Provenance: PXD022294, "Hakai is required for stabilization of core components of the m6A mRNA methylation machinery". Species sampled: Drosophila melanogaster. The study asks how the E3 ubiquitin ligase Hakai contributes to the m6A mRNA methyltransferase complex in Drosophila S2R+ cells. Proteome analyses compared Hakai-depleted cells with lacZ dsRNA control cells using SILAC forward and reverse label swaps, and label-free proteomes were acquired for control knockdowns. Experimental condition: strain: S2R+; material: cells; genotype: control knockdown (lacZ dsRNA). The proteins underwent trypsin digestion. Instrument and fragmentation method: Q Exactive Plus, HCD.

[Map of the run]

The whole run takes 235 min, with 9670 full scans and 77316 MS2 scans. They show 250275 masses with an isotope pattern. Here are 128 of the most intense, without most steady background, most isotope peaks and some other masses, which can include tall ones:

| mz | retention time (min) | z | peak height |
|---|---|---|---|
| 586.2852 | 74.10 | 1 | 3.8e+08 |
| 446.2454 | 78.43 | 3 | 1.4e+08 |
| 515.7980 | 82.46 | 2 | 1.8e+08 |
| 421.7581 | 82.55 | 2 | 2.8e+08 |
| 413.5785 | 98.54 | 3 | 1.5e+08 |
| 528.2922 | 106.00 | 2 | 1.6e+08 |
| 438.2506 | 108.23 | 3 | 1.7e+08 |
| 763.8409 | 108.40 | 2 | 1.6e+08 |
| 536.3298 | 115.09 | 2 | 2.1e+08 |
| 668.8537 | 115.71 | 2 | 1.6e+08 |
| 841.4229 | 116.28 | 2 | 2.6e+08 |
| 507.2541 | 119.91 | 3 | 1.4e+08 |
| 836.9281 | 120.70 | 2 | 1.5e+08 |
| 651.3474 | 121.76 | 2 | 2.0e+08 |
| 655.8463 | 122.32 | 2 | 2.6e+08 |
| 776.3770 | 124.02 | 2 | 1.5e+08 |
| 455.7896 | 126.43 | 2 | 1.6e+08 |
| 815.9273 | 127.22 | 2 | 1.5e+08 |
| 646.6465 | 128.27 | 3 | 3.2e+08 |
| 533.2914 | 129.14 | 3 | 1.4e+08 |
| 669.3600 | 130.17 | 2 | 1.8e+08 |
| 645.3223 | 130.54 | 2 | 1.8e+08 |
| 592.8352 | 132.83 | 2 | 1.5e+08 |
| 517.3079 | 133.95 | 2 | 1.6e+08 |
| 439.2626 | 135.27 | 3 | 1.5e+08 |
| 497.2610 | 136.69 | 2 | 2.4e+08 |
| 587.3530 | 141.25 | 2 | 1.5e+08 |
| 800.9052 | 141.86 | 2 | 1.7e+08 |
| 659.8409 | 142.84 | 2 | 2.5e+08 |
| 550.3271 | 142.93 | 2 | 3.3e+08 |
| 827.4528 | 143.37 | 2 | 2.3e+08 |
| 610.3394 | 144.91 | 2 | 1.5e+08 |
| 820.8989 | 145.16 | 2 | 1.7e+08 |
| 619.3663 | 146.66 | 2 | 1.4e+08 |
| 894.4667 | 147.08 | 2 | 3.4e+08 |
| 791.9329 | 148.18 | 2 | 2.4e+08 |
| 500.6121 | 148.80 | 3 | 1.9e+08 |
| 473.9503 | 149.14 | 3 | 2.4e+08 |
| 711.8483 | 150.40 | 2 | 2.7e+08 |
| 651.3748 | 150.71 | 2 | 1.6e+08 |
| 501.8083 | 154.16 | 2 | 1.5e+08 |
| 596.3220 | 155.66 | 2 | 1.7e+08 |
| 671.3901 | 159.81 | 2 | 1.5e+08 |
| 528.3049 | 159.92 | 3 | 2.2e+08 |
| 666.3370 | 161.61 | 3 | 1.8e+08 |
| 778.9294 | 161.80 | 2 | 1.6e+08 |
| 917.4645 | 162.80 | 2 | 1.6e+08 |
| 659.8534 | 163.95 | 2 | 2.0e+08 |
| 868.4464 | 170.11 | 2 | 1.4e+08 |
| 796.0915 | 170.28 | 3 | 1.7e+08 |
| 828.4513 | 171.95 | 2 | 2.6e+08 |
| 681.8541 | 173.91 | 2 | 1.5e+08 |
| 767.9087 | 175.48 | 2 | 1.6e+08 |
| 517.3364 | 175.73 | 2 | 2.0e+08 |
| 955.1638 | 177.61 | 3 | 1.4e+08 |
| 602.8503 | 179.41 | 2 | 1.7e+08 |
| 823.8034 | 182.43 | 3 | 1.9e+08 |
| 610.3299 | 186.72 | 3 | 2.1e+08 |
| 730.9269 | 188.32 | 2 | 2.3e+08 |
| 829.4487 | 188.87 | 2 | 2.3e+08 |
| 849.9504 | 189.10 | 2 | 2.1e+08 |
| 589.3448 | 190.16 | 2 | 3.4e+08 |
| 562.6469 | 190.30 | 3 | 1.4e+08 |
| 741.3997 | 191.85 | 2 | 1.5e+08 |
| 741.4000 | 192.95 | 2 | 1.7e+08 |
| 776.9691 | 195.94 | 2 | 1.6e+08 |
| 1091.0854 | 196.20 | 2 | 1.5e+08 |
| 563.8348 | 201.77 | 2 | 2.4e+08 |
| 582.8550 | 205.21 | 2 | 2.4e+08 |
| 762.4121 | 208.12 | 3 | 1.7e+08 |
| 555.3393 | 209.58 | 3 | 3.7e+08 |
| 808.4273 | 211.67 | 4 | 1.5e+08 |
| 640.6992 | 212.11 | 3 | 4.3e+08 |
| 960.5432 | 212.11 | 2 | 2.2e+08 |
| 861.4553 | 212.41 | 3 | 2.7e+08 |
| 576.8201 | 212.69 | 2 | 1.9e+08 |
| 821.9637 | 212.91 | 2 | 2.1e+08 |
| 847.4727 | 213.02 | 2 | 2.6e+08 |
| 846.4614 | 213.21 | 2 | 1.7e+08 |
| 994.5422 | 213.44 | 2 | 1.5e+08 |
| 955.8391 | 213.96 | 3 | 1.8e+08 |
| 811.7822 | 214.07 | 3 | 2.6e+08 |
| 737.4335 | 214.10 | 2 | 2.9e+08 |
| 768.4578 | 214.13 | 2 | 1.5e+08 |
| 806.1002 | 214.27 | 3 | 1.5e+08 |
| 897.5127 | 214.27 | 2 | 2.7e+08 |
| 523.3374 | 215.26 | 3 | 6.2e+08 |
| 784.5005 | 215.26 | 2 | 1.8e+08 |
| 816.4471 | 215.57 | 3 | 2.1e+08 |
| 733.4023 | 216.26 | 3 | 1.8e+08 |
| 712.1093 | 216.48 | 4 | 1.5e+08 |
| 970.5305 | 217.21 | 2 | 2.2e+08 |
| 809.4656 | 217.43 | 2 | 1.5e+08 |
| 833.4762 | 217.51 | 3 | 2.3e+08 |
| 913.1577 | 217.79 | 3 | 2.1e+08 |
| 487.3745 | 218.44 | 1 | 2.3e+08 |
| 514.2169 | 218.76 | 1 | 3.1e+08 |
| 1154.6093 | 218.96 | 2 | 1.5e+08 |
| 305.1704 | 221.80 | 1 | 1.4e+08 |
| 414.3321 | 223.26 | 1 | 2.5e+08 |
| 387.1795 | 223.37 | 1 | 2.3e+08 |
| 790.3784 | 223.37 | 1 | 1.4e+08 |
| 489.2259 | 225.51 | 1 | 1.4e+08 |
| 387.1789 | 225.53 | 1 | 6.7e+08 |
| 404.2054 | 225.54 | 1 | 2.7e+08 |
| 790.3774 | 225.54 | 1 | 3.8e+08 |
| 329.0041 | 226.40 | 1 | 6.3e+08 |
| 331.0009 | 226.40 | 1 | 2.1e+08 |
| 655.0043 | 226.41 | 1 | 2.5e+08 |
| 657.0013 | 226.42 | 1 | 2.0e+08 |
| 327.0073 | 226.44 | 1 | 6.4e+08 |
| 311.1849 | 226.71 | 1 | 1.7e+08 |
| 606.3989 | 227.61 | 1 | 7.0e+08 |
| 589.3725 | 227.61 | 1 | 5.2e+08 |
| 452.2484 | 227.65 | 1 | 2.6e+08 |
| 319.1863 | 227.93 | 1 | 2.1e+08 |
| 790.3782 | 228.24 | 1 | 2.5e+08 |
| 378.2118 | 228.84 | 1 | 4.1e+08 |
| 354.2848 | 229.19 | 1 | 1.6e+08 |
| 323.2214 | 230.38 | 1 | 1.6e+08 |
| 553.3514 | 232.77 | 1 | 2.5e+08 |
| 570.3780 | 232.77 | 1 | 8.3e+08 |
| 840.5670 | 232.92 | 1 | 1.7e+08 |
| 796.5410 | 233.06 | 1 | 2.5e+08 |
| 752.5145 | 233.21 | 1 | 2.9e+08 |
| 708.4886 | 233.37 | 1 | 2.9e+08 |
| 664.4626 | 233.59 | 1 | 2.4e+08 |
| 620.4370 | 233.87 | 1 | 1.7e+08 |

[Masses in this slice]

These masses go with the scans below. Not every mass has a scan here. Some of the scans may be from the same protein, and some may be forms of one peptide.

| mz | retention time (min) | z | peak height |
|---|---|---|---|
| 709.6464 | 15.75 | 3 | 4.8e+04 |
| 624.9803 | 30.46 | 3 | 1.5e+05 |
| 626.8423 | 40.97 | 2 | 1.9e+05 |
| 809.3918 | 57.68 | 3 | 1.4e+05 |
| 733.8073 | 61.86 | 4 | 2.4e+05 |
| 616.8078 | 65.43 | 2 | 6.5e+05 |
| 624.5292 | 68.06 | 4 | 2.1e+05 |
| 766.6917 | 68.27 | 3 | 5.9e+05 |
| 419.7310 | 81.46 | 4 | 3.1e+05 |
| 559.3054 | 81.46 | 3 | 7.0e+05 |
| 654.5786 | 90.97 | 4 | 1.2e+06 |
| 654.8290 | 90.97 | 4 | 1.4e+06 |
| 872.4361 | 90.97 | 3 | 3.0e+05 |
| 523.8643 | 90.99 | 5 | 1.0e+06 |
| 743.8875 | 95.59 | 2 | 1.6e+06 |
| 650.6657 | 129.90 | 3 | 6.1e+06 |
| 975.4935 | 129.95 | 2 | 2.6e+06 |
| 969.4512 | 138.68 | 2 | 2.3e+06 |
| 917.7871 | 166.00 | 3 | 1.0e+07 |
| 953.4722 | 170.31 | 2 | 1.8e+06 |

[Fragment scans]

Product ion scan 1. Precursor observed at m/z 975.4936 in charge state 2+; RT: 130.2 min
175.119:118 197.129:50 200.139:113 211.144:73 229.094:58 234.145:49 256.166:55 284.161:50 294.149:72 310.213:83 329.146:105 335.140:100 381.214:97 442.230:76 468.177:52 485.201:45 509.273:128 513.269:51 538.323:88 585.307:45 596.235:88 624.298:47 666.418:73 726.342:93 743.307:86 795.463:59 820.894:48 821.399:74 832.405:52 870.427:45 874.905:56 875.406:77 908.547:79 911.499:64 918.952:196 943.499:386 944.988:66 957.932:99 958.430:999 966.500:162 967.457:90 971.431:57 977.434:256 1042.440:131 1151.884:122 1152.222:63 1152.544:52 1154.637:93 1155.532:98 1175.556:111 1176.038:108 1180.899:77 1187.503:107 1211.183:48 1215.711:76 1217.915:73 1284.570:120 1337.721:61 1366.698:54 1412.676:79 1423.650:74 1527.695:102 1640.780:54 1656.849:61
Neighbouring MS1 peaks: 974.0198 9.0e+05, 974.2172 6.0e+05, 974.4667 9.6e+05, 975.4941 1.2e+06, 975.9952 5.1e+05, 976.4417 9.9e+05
Peak annotations: [(175.119, "y1 +R"), (726.342, "y6"), (1042.440, "y9 +NSD"), (1155.532, "y10 +I"), (1284.570, "y11 +E"), (1412.676, "y12 +K"), (1527.695, "y13 +D"), (1640.780, "y14 +L"), (820.894, "y14²⁺"), (870.427, "y15²⁺ +V"), (918.952, "y16²⁺ +P"), (211.144, "b2 +LP"), (310.213, "b3 +V"), (538.323, "b5 +LD"), (666.418, "b6 +K"), (795.463, "b7 +E"), (908.547, "b8 +I"), (821.399, "y14²⁺+i")]
Likeliest peptide: LPVLDKEINSDSTEFSR [firm, 99%]
Source protein: Protein Gawky (gw, Q8SY33)

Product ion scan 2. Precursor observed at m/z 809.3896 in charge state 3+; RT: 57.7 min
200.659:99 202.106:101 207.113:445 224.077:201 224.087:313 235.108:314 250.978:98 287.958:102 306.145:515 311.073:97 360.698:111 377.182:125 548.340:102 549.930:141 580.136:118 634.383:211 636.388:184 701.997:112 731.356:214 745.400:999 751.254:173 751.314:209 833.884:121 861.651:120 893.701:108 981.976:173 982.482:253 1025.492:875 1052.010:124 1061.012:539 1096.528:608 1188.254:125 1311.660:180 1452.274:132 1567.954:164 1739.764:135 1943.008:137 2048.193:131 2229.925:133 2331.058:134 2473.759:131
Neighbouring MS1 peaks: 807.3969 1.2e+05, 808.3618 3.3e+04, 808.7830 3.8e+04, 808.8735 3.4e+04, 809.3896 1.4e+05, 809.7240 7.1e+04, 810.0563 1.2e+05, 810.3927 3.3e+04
Peak annotations: [(1311.660, "y14"), (981.976, "y20²⁺"), (1025.492, "y21²⁺ +S"), (1061.012, "y22²⁺ +A"), (1096.528, "y23²⁺ +A"), (731.356, "y23³⁺"), (235.108, "b2 +SF"), (306.145, "b3 +A"), (377.182, "b4 +A"), (1052.010, "y22-H2O²⁺"), (207.113, "a2"), (982.482, "y20²⁺+i")]
Likeliest peptide: SFAASTENAHVASGSSSSTSASVRK [tentative, 60%] / anything else [tentative, 40%]
Source protein: Bifocal, isoform F (bif, M9PHA0), if the peptide is right

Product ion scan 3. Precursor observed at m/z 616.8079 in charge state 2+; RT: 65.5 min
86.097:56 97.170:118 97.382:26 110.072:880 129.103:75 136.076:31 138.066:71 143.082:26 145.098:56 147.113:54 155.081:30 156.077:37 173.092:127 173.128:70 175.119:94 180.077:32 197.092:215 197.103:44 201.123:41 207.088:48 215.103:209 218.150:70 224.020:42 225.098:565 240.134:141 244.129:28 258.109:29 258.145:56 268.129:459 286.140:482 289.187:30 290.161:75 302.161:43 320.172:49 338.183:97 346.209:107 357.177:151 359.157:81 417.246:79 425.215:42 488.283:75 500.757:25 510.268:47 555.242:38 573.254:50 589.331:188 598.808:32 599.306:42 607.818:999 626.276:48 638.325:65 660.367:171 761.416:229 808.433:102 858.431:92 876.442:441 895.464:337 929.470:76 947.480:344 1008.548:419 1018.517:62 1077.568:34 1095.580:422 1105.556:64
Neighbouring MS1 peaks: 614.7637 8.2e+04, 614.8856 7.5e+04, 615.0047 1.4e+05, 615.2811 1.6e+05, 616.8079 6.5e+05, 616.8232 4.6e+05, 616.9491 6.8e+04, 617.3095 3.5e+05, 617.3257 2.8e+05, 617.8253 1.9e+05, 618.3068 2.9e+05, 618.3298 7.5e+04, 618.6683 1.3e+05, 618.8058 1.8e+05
Peak annotations: none made
Likeliest peptide: none found

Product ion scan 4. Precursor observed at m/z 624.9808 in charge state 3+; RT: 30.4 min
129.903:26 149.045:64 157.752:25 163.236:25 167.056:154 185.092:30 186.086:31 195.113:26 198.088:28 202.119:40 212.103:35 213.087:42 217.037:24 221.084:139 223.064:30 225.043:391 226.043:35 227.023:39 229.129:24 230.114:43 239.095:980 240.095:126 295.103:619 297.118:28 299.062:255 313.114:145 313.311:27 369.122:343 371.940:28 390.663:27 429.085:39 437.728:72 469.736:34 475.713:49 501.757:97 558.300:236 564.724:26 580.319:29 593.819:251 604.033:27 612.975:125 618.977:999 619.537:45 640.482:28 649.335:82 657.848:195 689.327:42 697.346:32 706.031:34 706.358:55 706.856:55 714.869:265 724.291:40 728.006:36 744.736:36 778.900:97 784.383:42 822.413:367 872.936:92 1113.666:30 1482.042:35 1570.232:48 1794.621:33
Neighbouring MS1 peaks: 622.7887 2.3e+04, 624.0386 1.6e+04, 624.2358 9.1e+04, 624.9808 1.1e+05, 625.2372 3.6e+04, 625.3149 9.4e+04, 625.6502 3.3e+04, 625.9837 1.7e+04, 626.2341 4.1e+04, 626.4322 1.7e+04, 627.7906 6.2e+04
Peak annotations: [(437.728, "y8²⁺"), (501.757, "y9²⁺ +Q"), (558.300, "y10²⁺ +L"), (593.819, "y11²⁺ +A"), (657.848, "y12²⁺ +Q"), (714.869, "y13²⁺ +N"), (778.900, "y14²⁺ +Q"), (822.413, "y15²⁺ +S"), (872.936, "y16²⁺ +T"), (230.114, "b2 +QT"), (649.335, "y12-NH3²⁺"), (706.358, "y13-NH3²⁺"), (212.103, "b2-H2O"), (213.087, "b2-NH3"), (202.119, "a2"), (618.977, "precursor-H2O³⁺"), (706.856, "y13-NH3²⁺+i")]
Likeliest peptide: QTSQNQALQSQSRPSGR [firm, 99%]
Source protein: Protein Gawky (gw, Q8SY33)

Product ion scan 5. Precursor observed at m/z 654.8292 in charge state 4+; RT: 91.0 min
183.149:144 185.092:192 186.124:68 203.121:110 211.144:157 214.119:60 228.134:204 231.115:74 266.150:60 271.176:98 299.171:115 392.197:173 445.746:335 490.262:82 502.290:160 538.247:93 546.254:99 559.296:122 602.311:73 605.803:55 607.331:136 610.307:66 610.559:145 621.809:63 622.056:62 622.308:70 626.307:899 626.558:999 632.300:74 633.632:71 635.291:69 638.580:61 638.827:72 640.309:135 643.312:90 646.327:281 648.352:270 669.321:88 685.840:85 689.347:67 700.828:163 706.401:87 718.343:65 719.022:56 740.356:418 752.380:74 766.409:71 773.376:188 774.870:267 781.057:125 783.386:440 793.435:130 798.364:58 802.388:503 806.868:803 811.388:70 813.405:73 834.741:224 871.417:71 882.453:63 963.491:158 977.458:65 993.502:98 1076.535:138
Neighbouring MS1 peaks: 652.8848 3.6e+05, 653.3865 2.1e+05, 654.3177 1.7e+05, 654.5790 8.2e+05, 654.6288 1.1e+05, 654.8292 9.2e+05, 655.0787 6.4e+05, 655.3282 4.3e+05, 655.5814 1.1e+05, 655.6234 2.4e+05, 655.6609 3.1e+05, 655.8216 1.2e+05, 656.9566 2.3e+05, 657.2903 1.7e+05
Peak annotations: [(559.296, "y6"), (646.327, "y7 +S"), (783.386, "y8 +H"), (392.197, "y8²⁺"), (882.453, "y9 +V"), (700.828, "y14²⁺"), (806.868, "y16²⁺ +PD"), (538.247, "y16³⁺"), (669.321, "y19³⁺ +QHK"), (740.356, "y22³⁺ +GGV"), (773.376, "y23³⁺ +V"), (802.388, "y24³⁺ +S"), (834.741, "y25³⁺ +P"), (626.307, "y25⁴⁺"), (211.144, "b2 +IP"), (502.290, "b10²⁺"), (635.291, "y12-NH3²⁺"), (774.870, "y16-CH4SO²⁺"), (183.149, "a2"), (638.580, "precursor-CH4SO⁴⁺"), (214.119, "internal-VGG"), (626.558, "y25⁴⁺+i"), (638.827, "precursor-CH4SO⁴⁺+i")]
Likeliest peptide: IPSVGGVQHKPDGGAM(ox)WVHSGNVGGR as its M+1 isotope [fair, 75%] / IPSVGGVQHKPDGGAMW(ox)VHSGNVGGR as its M+1 isotope [speculative, 10%]
Positional isomers that this scan does not fully resolve.
Source protein: Protein Gawky (gw, Q8SY33)

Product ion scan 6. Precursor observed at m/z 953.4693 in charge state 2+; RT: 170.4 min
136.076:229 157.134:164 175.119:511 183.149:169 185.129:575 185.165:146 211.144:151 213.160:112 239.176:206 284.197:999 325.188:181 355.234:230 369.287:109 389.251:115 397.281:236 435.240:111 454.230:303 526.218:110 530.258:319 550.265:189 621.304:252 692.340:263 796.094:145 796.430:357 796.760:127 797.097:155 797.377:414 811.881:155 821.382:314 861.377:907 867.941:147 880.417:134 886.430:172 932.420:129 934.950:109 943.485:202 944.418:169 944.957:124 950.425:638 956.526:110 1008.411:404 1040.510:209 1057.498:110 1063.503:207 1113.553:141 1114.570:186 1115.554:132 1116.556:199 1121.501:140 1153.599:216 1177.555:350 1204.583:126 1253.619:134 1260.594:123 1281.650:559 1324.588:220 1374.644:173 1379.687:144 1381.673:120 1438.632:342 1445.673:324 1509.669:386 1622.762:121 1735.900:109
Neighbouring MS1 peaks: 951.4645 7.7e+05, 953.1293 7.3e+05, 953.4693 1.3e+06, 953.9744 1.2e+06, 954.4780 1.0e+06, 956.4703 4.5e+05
Peak annotations: [(175.119, "y1 +R"), (435.240, "y3 +M(ox)L"), (550.265, "y4 +D"), (621.304, "y5 +A"), (692.340, "y6 +A"), (821.382, "y7 +E"), (950.425, "y8 +E"), (1063.503, "y9 +I"), (1177.555, "y10 +N"), (1324.588, "y11 +M(ox)"), (1438.632, "y12 +N"), (1509.669, "y13 +A"), (1622.762, "y14 +I"), (811.881, "y14²⁺"), (185.129, "b2 +AL"), (284.197, "b3 +V"), (397.281, "b4 +I"), (956.526, "b9"), (886.430, "y8-CH4SO"), (932.420, "y8-H2O"), (1113.553, "y10-CH4SO"), (1260.594, "y11-CH4SO"), (1445.673, "y13-CH4SO"), (157.134, "a2"), (369.287, "a4"), (944.957, "precursor-NH3²⁺"), (185.165, "internal-LV-CO"), (213.160, "internal-LV")]
Likeliest peptide: ALVIANM(ox)NIEEAADM(ox)LR [firm, 99%]
Source protein: Protein Gawky (gw, Q8SY33)

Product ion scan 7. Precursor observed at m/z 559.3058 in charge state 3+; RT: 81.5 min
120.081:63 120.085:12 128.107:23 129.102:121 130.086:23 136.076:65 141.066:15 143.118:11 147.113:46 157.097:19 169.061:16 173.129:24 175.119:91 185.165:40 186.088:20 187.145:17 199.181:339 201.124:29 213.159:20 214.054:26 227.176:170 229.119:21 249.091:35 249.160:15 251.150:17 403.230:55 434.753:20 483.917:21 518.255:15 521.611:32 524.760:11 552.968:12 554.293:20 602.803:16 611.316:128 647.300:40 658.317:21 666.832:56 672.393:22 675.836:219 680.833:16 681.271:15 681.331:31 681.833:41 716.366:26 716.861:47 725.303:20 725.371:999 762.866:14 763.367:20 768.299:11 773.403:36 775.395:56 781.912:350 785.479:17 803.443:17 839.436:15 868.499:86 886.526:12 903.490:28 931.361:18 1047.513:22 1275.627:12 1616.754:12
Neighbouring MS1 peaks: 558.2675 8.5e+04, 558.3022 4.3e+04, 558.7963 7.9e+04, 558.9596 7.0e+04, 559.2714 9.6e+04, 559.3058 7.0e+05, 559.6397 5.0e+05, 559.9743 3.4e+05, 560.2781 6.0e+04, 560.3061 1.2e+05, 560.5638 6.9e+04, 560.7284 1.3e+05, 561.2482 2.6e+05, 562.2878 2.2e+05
Peak annotations: [(175.119, "y1 +R"), (403.230, "y3 +VE"), (518.255, "y4 +D"), (647.300, "y5 +E"), (775.395, "y6 +K"), (903.490, "y7 +K"), (554.293, "y9²⁺ +GF"), (611.316, "y10²⁺ +N"), (675.836, "y11²⁺ +E"), (725.371, "y12²⁺ +V"), (483.917, "y12³⁺"), (781.912, "y13²⁺ +L"), (521.611, "y13³⁺"), (227.176, "b2 +IL"), (602.803, "y10-NH3²⁺"), (666.832, "y11-H2O²⁺"), (716.366, "y12-H2O²⁺"), (716.861, "y12-NH3²⁺"), (773.403, "y13-NH3²⁺"), (199.181, "a2"), (185.165, "internal-LV-CO"), (201.124, "internal-VE-CO"), (213.159, "internal-LV"), (229.119, "internal-VE"), (120.081, "imm. F")]
Likeliest peptide: ILVENGFKKEDVER [firm, 99%]
Source protein: Protein Gawky (gw, Q8SY33)

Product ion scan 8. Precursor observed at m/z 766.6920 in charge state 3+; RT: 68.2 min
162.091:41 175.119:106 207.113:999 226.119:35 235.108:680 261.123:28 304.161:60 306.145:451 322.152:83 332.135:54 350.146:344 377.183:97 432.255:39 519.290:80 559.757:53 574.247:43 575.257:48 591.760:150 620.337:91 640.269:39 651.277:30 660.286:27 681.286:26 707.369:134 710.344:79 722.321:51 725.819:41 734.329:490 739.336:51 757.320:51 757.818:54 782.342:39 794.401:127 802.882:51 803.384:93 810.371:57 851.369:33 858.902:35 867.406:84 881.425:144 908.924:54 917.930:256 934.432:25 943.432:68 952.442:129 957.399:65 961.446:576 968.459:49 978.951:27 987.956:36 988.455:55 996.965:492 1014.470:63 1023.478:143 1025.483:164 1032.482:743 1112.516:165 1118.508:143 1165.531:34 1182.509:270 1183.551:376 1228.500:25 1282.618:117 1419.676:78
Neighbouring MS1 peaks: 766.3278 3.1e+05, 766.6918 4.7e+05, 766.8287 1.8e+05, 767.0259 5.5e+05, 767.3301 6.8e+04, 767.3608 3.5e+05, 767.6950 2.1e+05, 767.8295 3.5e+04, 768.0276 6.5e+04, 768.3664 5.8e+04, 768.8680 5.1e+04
Peak annotations: [(175.119, "y1 +R"), (432.255, "y4 +ASV"), (519.290, "y5 +S"), (620.337, "y6 +T"), (707.369, "y7 +S"), (794.401, "y8 +S"), (881.425, "y9 +S"), (968.459, "y10 +S"), (1025.483, "y11 +G"), (1112.516, "y12 +S"), (1183.551, "y13 +A"), (1282.618, "y14 +V"), (1419.676, "y15 +H"), (710.344, "y15²⁺"), (802.882, "y17²⁺ +NA"), (867.406, "y18²⁺ +E"), (917.930, "y19²⁺ +T"), (961.446, "y20²⁺ +S"), (996.965, "y21²⁺ +A"), (1032.482, "y22²⁺ +A"), (235.108, "b2 +SF"), (306.145, "b3 +A"), (377.183, "b4 +A"), (908.924, "y19-H2O²⁺"), (952.442, "y20-H2O²⁺"), (987.956, "y21-H2O²⁺"), (988.455, "y21-NH3²⁺"), (1023.478, "y22-H2O²⁺"), (207.113, "a2"), (803.384, "y17²⁺+i")]
Likeliest peptide: SFAASTENAHVASGSSSSTSASVR [firm, 99%]
Source protein: Bifocal, isoform F (bif, M9PHA0)

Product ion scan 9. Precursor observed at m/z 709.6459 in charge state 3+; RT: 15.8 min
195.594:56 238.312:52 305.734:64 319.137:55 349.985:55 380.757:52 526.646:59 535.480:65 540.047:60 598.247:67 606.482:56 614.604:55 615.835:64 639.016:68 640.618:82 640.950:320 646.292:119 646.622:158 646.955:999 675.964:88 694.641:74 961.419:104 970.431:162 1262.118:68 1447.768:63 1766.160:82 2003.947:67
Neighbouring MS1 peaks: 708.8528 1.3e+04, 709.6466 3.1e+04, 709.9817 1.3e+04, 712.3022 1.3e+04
Peak annotations: none made
Likeliest peptide: unidentified

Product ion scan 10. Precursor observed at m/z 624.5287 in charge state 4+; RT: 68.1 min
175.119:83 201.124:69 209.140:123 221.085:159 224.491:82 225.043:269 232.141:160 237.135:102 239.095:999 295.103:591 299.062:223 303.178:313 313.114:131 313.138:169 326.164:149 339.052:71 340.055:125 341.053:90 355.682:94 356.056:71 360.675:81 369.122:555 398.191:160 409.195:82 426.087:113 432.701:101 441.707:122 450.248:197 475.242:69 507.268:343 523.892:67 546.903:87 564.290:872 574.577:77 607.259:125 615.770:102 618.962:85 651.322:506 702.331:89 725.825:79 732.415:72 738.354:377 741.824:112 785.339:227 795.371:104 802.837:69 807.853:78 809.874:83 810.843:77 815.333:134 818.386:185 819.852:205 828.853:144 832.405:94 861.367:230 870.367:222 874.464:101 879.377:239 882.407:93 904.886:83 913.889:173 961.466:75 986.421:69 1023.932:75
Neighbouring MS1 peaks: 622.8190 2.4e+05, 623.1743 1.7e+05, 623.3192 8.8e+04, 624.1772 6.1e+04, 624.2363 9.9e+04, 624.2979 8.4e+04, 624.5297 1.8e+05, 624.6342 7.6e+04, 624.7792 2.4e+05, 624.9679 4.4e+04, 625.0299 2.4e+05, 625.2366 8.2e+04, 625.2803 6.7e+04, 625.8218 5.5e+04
Peak annotations: [(175.119, "y1 +R"), (232.141, "y2 +G"), (303.178, "y3 +A"), (450.248, "y4 +F"), (507.268, "y5 +G"), (564.290, "y6 +G"), (651.322, "y7 +S"), (326.164, "y7²⁺"), (725.825, "y15²⁺"), (409.195, "b3 +RHD"), (313.138, "b5²⁺ +ES"), (738.354, "b6 +L"), (795.371, "b7 +G"), (398.191, "b7²⁺"), (882.407, "b8 +S"), (441.707, "b8²⁺"), (741.824, "b13²⁺"), (785.339, "b14²⁺ +S"), (523.892, "b14³⁺"), (828.853, "b15²⁺ +S"), (879.377, "b16²⁺ +T"), (607.259, "b5-H2O"), (360.675, "b6-H2O²⁺"), (432.701, "b8-H2O²⁺"), (819.852, "b15-H2O²⁺"), (870.367, "b16-H2O²⁺"), (913.889, "b17-H2O²⁺"), (201.124, "internal-SL")]
Likeliest peptide: RHDESLGSYADHNSSTSSGGFAGR [firm, 99%]
Source protein: Protein Gawky (gw, Q8SY33)

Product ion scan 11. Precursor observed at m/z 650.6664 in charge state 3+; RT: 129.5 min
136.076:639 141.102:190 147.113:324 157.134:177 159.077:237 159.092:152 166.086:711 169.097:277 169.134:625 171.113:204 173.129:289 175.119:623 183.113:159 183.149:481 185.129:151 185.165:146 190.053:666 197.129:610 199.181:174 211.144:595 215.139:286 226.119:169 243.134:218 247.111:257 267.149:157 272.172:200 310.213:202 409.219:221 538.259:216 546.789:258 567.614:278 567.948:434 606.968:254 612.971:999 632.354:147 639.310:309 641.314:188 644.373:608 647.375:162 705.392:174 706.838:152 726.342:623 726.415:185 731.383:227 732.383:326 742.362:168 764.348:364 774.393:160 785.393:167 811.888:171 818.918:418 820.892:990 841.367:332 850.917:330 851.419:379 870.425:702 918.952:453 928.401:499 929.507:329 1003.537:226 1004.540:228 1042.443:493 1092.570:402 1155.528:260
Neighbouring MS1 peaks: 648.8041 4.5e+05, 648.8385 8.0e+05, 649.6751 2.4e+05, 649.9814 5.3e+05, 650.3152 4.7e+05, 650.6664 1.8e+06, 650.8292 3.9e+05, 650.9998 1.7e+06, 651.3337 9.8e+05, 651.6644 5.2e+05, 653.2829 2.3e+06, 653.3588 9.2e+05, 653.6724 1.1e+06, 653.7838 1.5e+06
Same neutral mass as scan 1, at another charge. Recurring here: that scan's b3, y1, y6, y9, y10, y14²⁺, y15²⁺ and y16²⁺.
Peak annotations: [(175.119, "y1 +R"), (409.219, "y3 +FS"), (538.259, "y4 +E"), (639.310, "y5 +T"), (726.342, "y6 +S"), (841.367, "y7 +D"), (928.401, "y8 +S"), (1042.443, "y9 +N"), (1155.528, "y10 +I"), (706.838, "y12²⁺ +KE"), (764.348, "y13²⁺ +D"), (820.892, "y14²⁺ +L"), (870.425, "y15²⁺ +V"), (918.952, "y16²⁺ +P"), (612.971, "y16³⁺"), (211.144, "b2 +LP"), (310.213, "b3 +V"), (811.888, "y14-H2O²⁺"), (183.149, "a2")]
Likeliest peptide: LPVLDKEINSDSTEFSR [firm, 99%]
Source protein: Protein Gawky (gw, Q8SY33)

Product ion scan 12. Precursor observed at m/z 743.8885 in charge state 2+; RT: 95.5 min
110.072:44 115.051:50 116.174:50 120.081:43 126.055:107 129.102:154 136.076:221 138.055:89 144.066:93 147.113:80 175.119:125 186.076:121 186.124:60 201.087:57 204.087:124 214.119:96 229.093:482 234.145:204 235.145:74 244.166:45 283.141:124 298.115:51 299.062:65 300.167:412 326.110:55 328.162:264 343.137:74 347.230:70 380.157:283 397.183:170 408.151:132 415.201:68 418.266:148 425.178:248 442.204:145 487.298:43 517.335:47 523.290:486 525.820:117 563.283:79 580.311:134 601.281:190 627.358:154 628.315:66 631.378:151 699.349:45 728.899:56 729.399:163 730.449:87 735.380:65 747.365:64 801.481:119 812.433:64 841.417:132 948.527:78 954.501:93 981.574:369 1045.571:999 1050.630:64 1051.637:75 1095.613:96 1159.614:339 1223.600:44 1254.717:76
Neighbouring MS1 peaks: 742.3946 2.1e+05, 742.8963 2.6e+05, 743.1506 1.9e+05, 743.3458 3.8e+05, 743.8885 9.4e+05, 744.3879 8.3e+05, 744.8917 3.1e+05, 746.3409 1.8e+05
Peak annotations: [(147.113, "y1 +K"), (234.145, "y2 +S"), (347.230, "y3 +I"), (418.266, "y4 +A"), (517.335, "y5 +V"), (631.378, "y6 +N"), (730.449, "y7 +V"), (801.481, "y8 +A"), (948.527, "y9 +M(ox)"), (1045.571, "y10 +P"), (523.290, "y10²⁺"), (1159.614, "y11 +N"), (580.311, "y11²⁺"), (115.051, "b2 +GG"), (229.093, "b3 +N"), (328.162, "b4 +V"), (442.204, "b5 +N"), (129.102, "y1-H2O"), (981.574, "y10-CH4SO"), (1095.613, "y11-CH4SO"), (425.178, "b5-NH3"), (300.167, "a4"), (735.380, "precursor-NH3²⁺"), (186.124, "internal-NV-CO"), (214.119, "internal-NV"), (415.201, "internal-PM(ox)AV"), (628.315, "internal-PM(ox)AVNV")]
Likeliest peptide: GGNVNPM(ox)AVNVAISK [firm, 99%]
Source protein: Protein Gawky (gw, Q8SY33)

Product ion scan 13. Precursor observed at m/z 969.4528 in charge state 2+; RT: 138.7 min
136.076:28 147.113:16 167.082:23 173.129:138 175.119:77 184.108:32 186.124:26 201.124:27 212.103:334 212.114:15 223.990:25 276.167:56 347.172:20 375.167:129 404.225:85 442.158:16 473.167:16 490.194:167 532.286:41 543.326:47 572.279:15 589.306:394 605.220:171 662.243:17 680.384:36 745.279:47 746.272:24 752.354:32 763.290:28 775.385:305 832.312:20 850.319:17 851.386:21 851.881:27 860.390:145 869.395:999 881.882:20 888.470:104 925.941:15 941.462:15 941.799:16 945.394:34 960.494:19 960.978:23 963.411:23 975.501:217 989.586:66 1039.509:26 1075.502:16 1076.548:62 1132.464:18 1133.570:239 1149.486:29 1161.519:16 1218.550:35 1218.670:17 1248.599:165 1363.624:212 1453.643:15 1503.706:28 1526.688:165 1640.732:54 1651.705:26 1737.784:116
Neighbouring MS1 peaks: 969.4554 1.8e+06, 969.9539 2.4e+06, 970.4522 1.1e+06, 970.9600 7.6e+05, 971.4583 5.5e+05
Peak annotations: [(175.119, "y1 +R"), (276.167, "y2 +T"), (404.225, "y3 +Q"), (532.286, "y4 +Q"), (589.306, "y5 +G"), (775.385, "y6 +W"), (888.470, "y7 +L"), (975.501, "y8 +S"), (1076.548, "y9 +T"), (1133.570, "y10 +G"), (1248.599, "y11 +D"), (1363.624, "y12 +D"), (1526.688, "y13 +Y"), (1640.732, "y14 +N"), (1737.784, "y15 +P"), (869.395, "y15²⁺"), (925.941, "y16²⁺ +I"), (201.124, "b2 +SI"), (963.411, "b9"), (572.279, "y5-NH3"), (860.390, "y15-H2O²⁺"), (945.394, "b9-H2O"), (173.129, "a2"), (184.108, "internal-PN-CO"), (212.103, "internal-PN"), (375.167, "internal-PNY"), (490.194, "internal-PNYD"), (605.220, "internal-PNYDD"), (662.243, "internal-PNYDDG"), (136.076, "imm. Y")]
Likeliest peptide: SIPNYDDGTSLWGQQTR [firm, 99%]
Source protein: Protein Gawky (gw, Q8SY33)

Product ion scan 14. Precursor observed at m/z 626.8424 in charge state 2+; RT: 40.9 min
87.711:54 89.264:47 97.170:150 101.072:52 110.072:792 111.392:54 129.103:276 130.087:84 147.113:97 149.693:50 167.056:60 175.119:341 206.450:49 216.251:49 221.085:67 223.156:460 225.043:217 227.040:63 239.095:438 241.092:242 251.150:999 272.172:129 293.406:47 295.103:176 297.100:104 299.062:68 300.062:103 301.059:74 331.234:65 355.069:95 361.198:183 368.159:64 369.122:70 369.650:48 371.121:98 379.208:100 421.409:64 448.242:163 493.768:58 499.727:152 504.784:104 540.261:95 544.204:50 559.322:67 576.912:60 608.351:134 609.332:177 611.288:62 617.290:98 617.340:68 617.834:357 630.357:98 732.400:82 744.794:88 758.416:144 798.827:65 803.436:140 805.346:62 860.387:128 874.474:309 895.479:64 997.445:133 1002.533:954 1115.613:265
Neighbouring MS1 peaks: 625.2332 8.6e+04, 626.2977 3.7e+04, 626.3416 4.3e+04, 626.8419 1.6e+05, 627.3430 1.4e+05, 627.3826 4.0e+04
Peak annotations: [(175.119, "y1 +R"), (732.400, "y6"), (803.436, "y7 +A"), (874.474, "y8 +A"), (1002.533, "y9 +Q"), (1115.613, "y10 +L"), (251.150, "b2 +HL"), (379.208, "b3 +Q"), (361.198, "b3-H2O"), (223.156, "a2"), (617.834, "precursor-H2O²⁺"), (101.072, "imm. Q"), (110.072, "imm. H")]
Likeliest peptide: HLQAAQQSLTR [firm, 99%]
Source protein: Protein Gawky (gw, Q8SY33)

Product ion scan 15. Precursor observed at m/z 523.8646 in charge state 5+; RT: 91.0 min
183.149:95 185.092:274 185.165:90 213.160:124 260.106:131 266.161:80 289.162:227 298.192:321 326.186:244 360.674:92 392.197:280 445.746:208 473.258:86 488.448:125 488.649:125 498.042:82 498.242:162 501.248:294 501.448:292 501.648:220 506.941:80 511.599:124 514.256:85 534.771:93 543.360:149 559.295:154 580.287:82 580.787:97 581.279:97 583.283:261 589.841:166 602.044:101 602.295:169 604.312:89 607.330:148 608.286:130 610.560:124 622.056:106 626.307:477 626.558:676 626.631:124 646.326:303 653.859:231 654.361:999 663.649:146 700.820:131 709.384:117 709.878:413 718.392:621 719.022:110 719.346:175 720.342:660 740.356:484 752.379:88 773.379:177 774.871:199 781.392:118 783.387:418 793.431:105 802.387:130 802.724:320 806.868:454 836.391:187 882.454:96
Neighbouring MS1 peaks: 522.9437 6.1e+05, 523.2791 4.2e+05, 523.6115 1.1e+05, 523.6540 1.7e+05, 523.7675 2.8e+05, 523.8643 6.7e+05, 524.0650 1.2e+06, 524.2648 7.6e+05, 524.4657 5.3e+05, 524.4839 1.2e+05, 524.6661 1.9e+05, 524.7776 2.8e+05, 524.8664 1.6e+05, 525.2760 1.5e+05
Peak annotations: [(289.162, "y3 +GGR"), (559.295, "y6 +GNV"), (646.326, "y7 +S"), (783.387, "y8 +H"), (392.197, "y8²⁺"), (882.454, "y9 +V"), (534.771, "y10²⁺ +W"), (608.286, "y11²⁺ +M(ox)"), (806.868, "y16²⁺"), (626.631, "y18³⁺ +HK"), (740.356, "y22³⁺"), (773.379, "y23³⁺ +V"), (802.387, "y24³⁺ +S"), (501.248, "y25⁵⁺ +P"), (774.871, "y16-CH4SO²⁺"), (183.149, "a2"), (501.448, "y25⁵⁺+i"), (501.648, "y25⁵⁺+2i"), (802.724, "y24³⁺+i")]
Likeliest peptide: IPSVGGVQHKPDGGAM(ox)WVHSGNVGGR [firm, 99%]
Source protein: Protein Gawky (gw, Q8SY33)

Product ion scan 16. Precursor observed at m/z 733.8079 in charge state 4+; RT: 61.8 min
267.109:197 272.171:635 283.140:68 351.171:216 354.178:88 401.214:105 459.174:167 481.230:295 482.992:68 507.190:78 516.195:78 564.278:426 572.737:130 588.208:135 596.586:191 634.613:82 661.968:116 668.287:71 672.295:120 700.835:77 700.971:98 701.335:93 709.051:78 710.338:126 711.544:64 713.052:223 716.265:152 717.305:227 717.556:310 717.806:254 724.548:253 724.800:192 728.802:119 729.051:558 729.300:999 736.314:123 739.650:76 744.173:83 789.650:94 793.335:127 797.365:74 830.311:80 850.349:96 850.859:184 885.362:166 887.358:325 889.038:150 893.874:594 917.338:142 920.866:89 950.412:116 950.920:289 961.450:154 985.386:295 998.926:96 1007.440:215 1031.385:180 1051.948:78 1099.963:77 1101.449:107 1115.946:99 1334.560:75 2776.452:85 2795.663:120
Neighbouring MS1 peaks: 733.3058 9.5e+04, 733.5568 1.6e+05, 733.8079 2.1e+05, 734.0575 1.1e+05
Peak annotations: none made
Likeliest peptide: no reliable match

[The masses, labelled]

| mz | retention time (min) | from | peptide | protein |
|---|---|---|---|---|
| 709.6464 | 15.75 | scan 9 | no label | - |
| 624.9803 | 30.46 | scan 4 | QTSQNQALQSQSRPSGR | gw |
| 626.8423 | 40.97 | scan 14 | HLQAAQQSLTR | gw |
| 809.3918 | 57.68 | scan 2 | SFAASTENAHVASGSSSSTSASVRK (uncertain) | bif, if the peptide is right |
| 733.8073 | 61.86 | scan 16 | no label | - |
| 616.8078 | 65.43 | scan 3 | no label | - |
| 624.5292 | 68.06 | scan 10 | RHDESLGSYADHNSSTSSGGFAGR | gw |
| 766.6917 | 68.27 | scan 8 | SFAASTENAHVASGSSSSTSASVR | bif |
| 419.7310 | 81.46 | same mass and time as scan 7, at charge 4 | ILVENGFKKEDVER | gw |
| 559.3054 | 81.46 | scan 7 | ILVENGFKKEDVER | gw |
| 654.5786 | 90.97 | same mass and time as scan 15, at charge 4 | IPSVGGVQHKPDGGAM(ox)WVHSGNVGGR | gw |
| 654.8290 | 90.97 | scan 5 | IPSVGGVQHKPDGGAM(ox)WVHSGNVGGR as its M+1 isotope (site uncertain) | gw |
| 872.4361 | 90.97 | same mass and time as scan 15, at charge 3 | IPSVGGVQHKPDGGAM(ox)WVHSGNVGGR | gw |
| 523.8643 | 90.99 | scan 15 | IPSVGGVQHKPDGGAM(ox)WVHSGNVGGR | gw |
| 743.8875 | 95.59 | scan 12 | GGNVNPM(ox)AVNVAISK | gw |
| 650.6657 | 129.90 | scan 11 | LPVLDKEINSDSTEFSR | gw |
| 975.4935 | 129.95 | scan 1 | LPVLDKEINSDSTEFSR | gw |
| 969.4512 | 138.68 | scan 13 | SIPNYDDGTSLWGQQTR | gw |
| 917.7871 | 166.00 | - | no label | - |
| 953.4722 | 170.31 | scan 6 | ALVIANM(ox)NIEEAADM(ox)LR | gw |

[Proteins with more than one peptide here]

- Scans 1, 4, 5, 6, 7, 10, 11, 12, 13, 14 and 15: 9 peptides of Protein Gawky (gw, Q8SY33). These scans cover residues 327-343, 404-429, 556-586, 598-621, 761-786, 877-893 and 1352-1368 of its 1384 residues.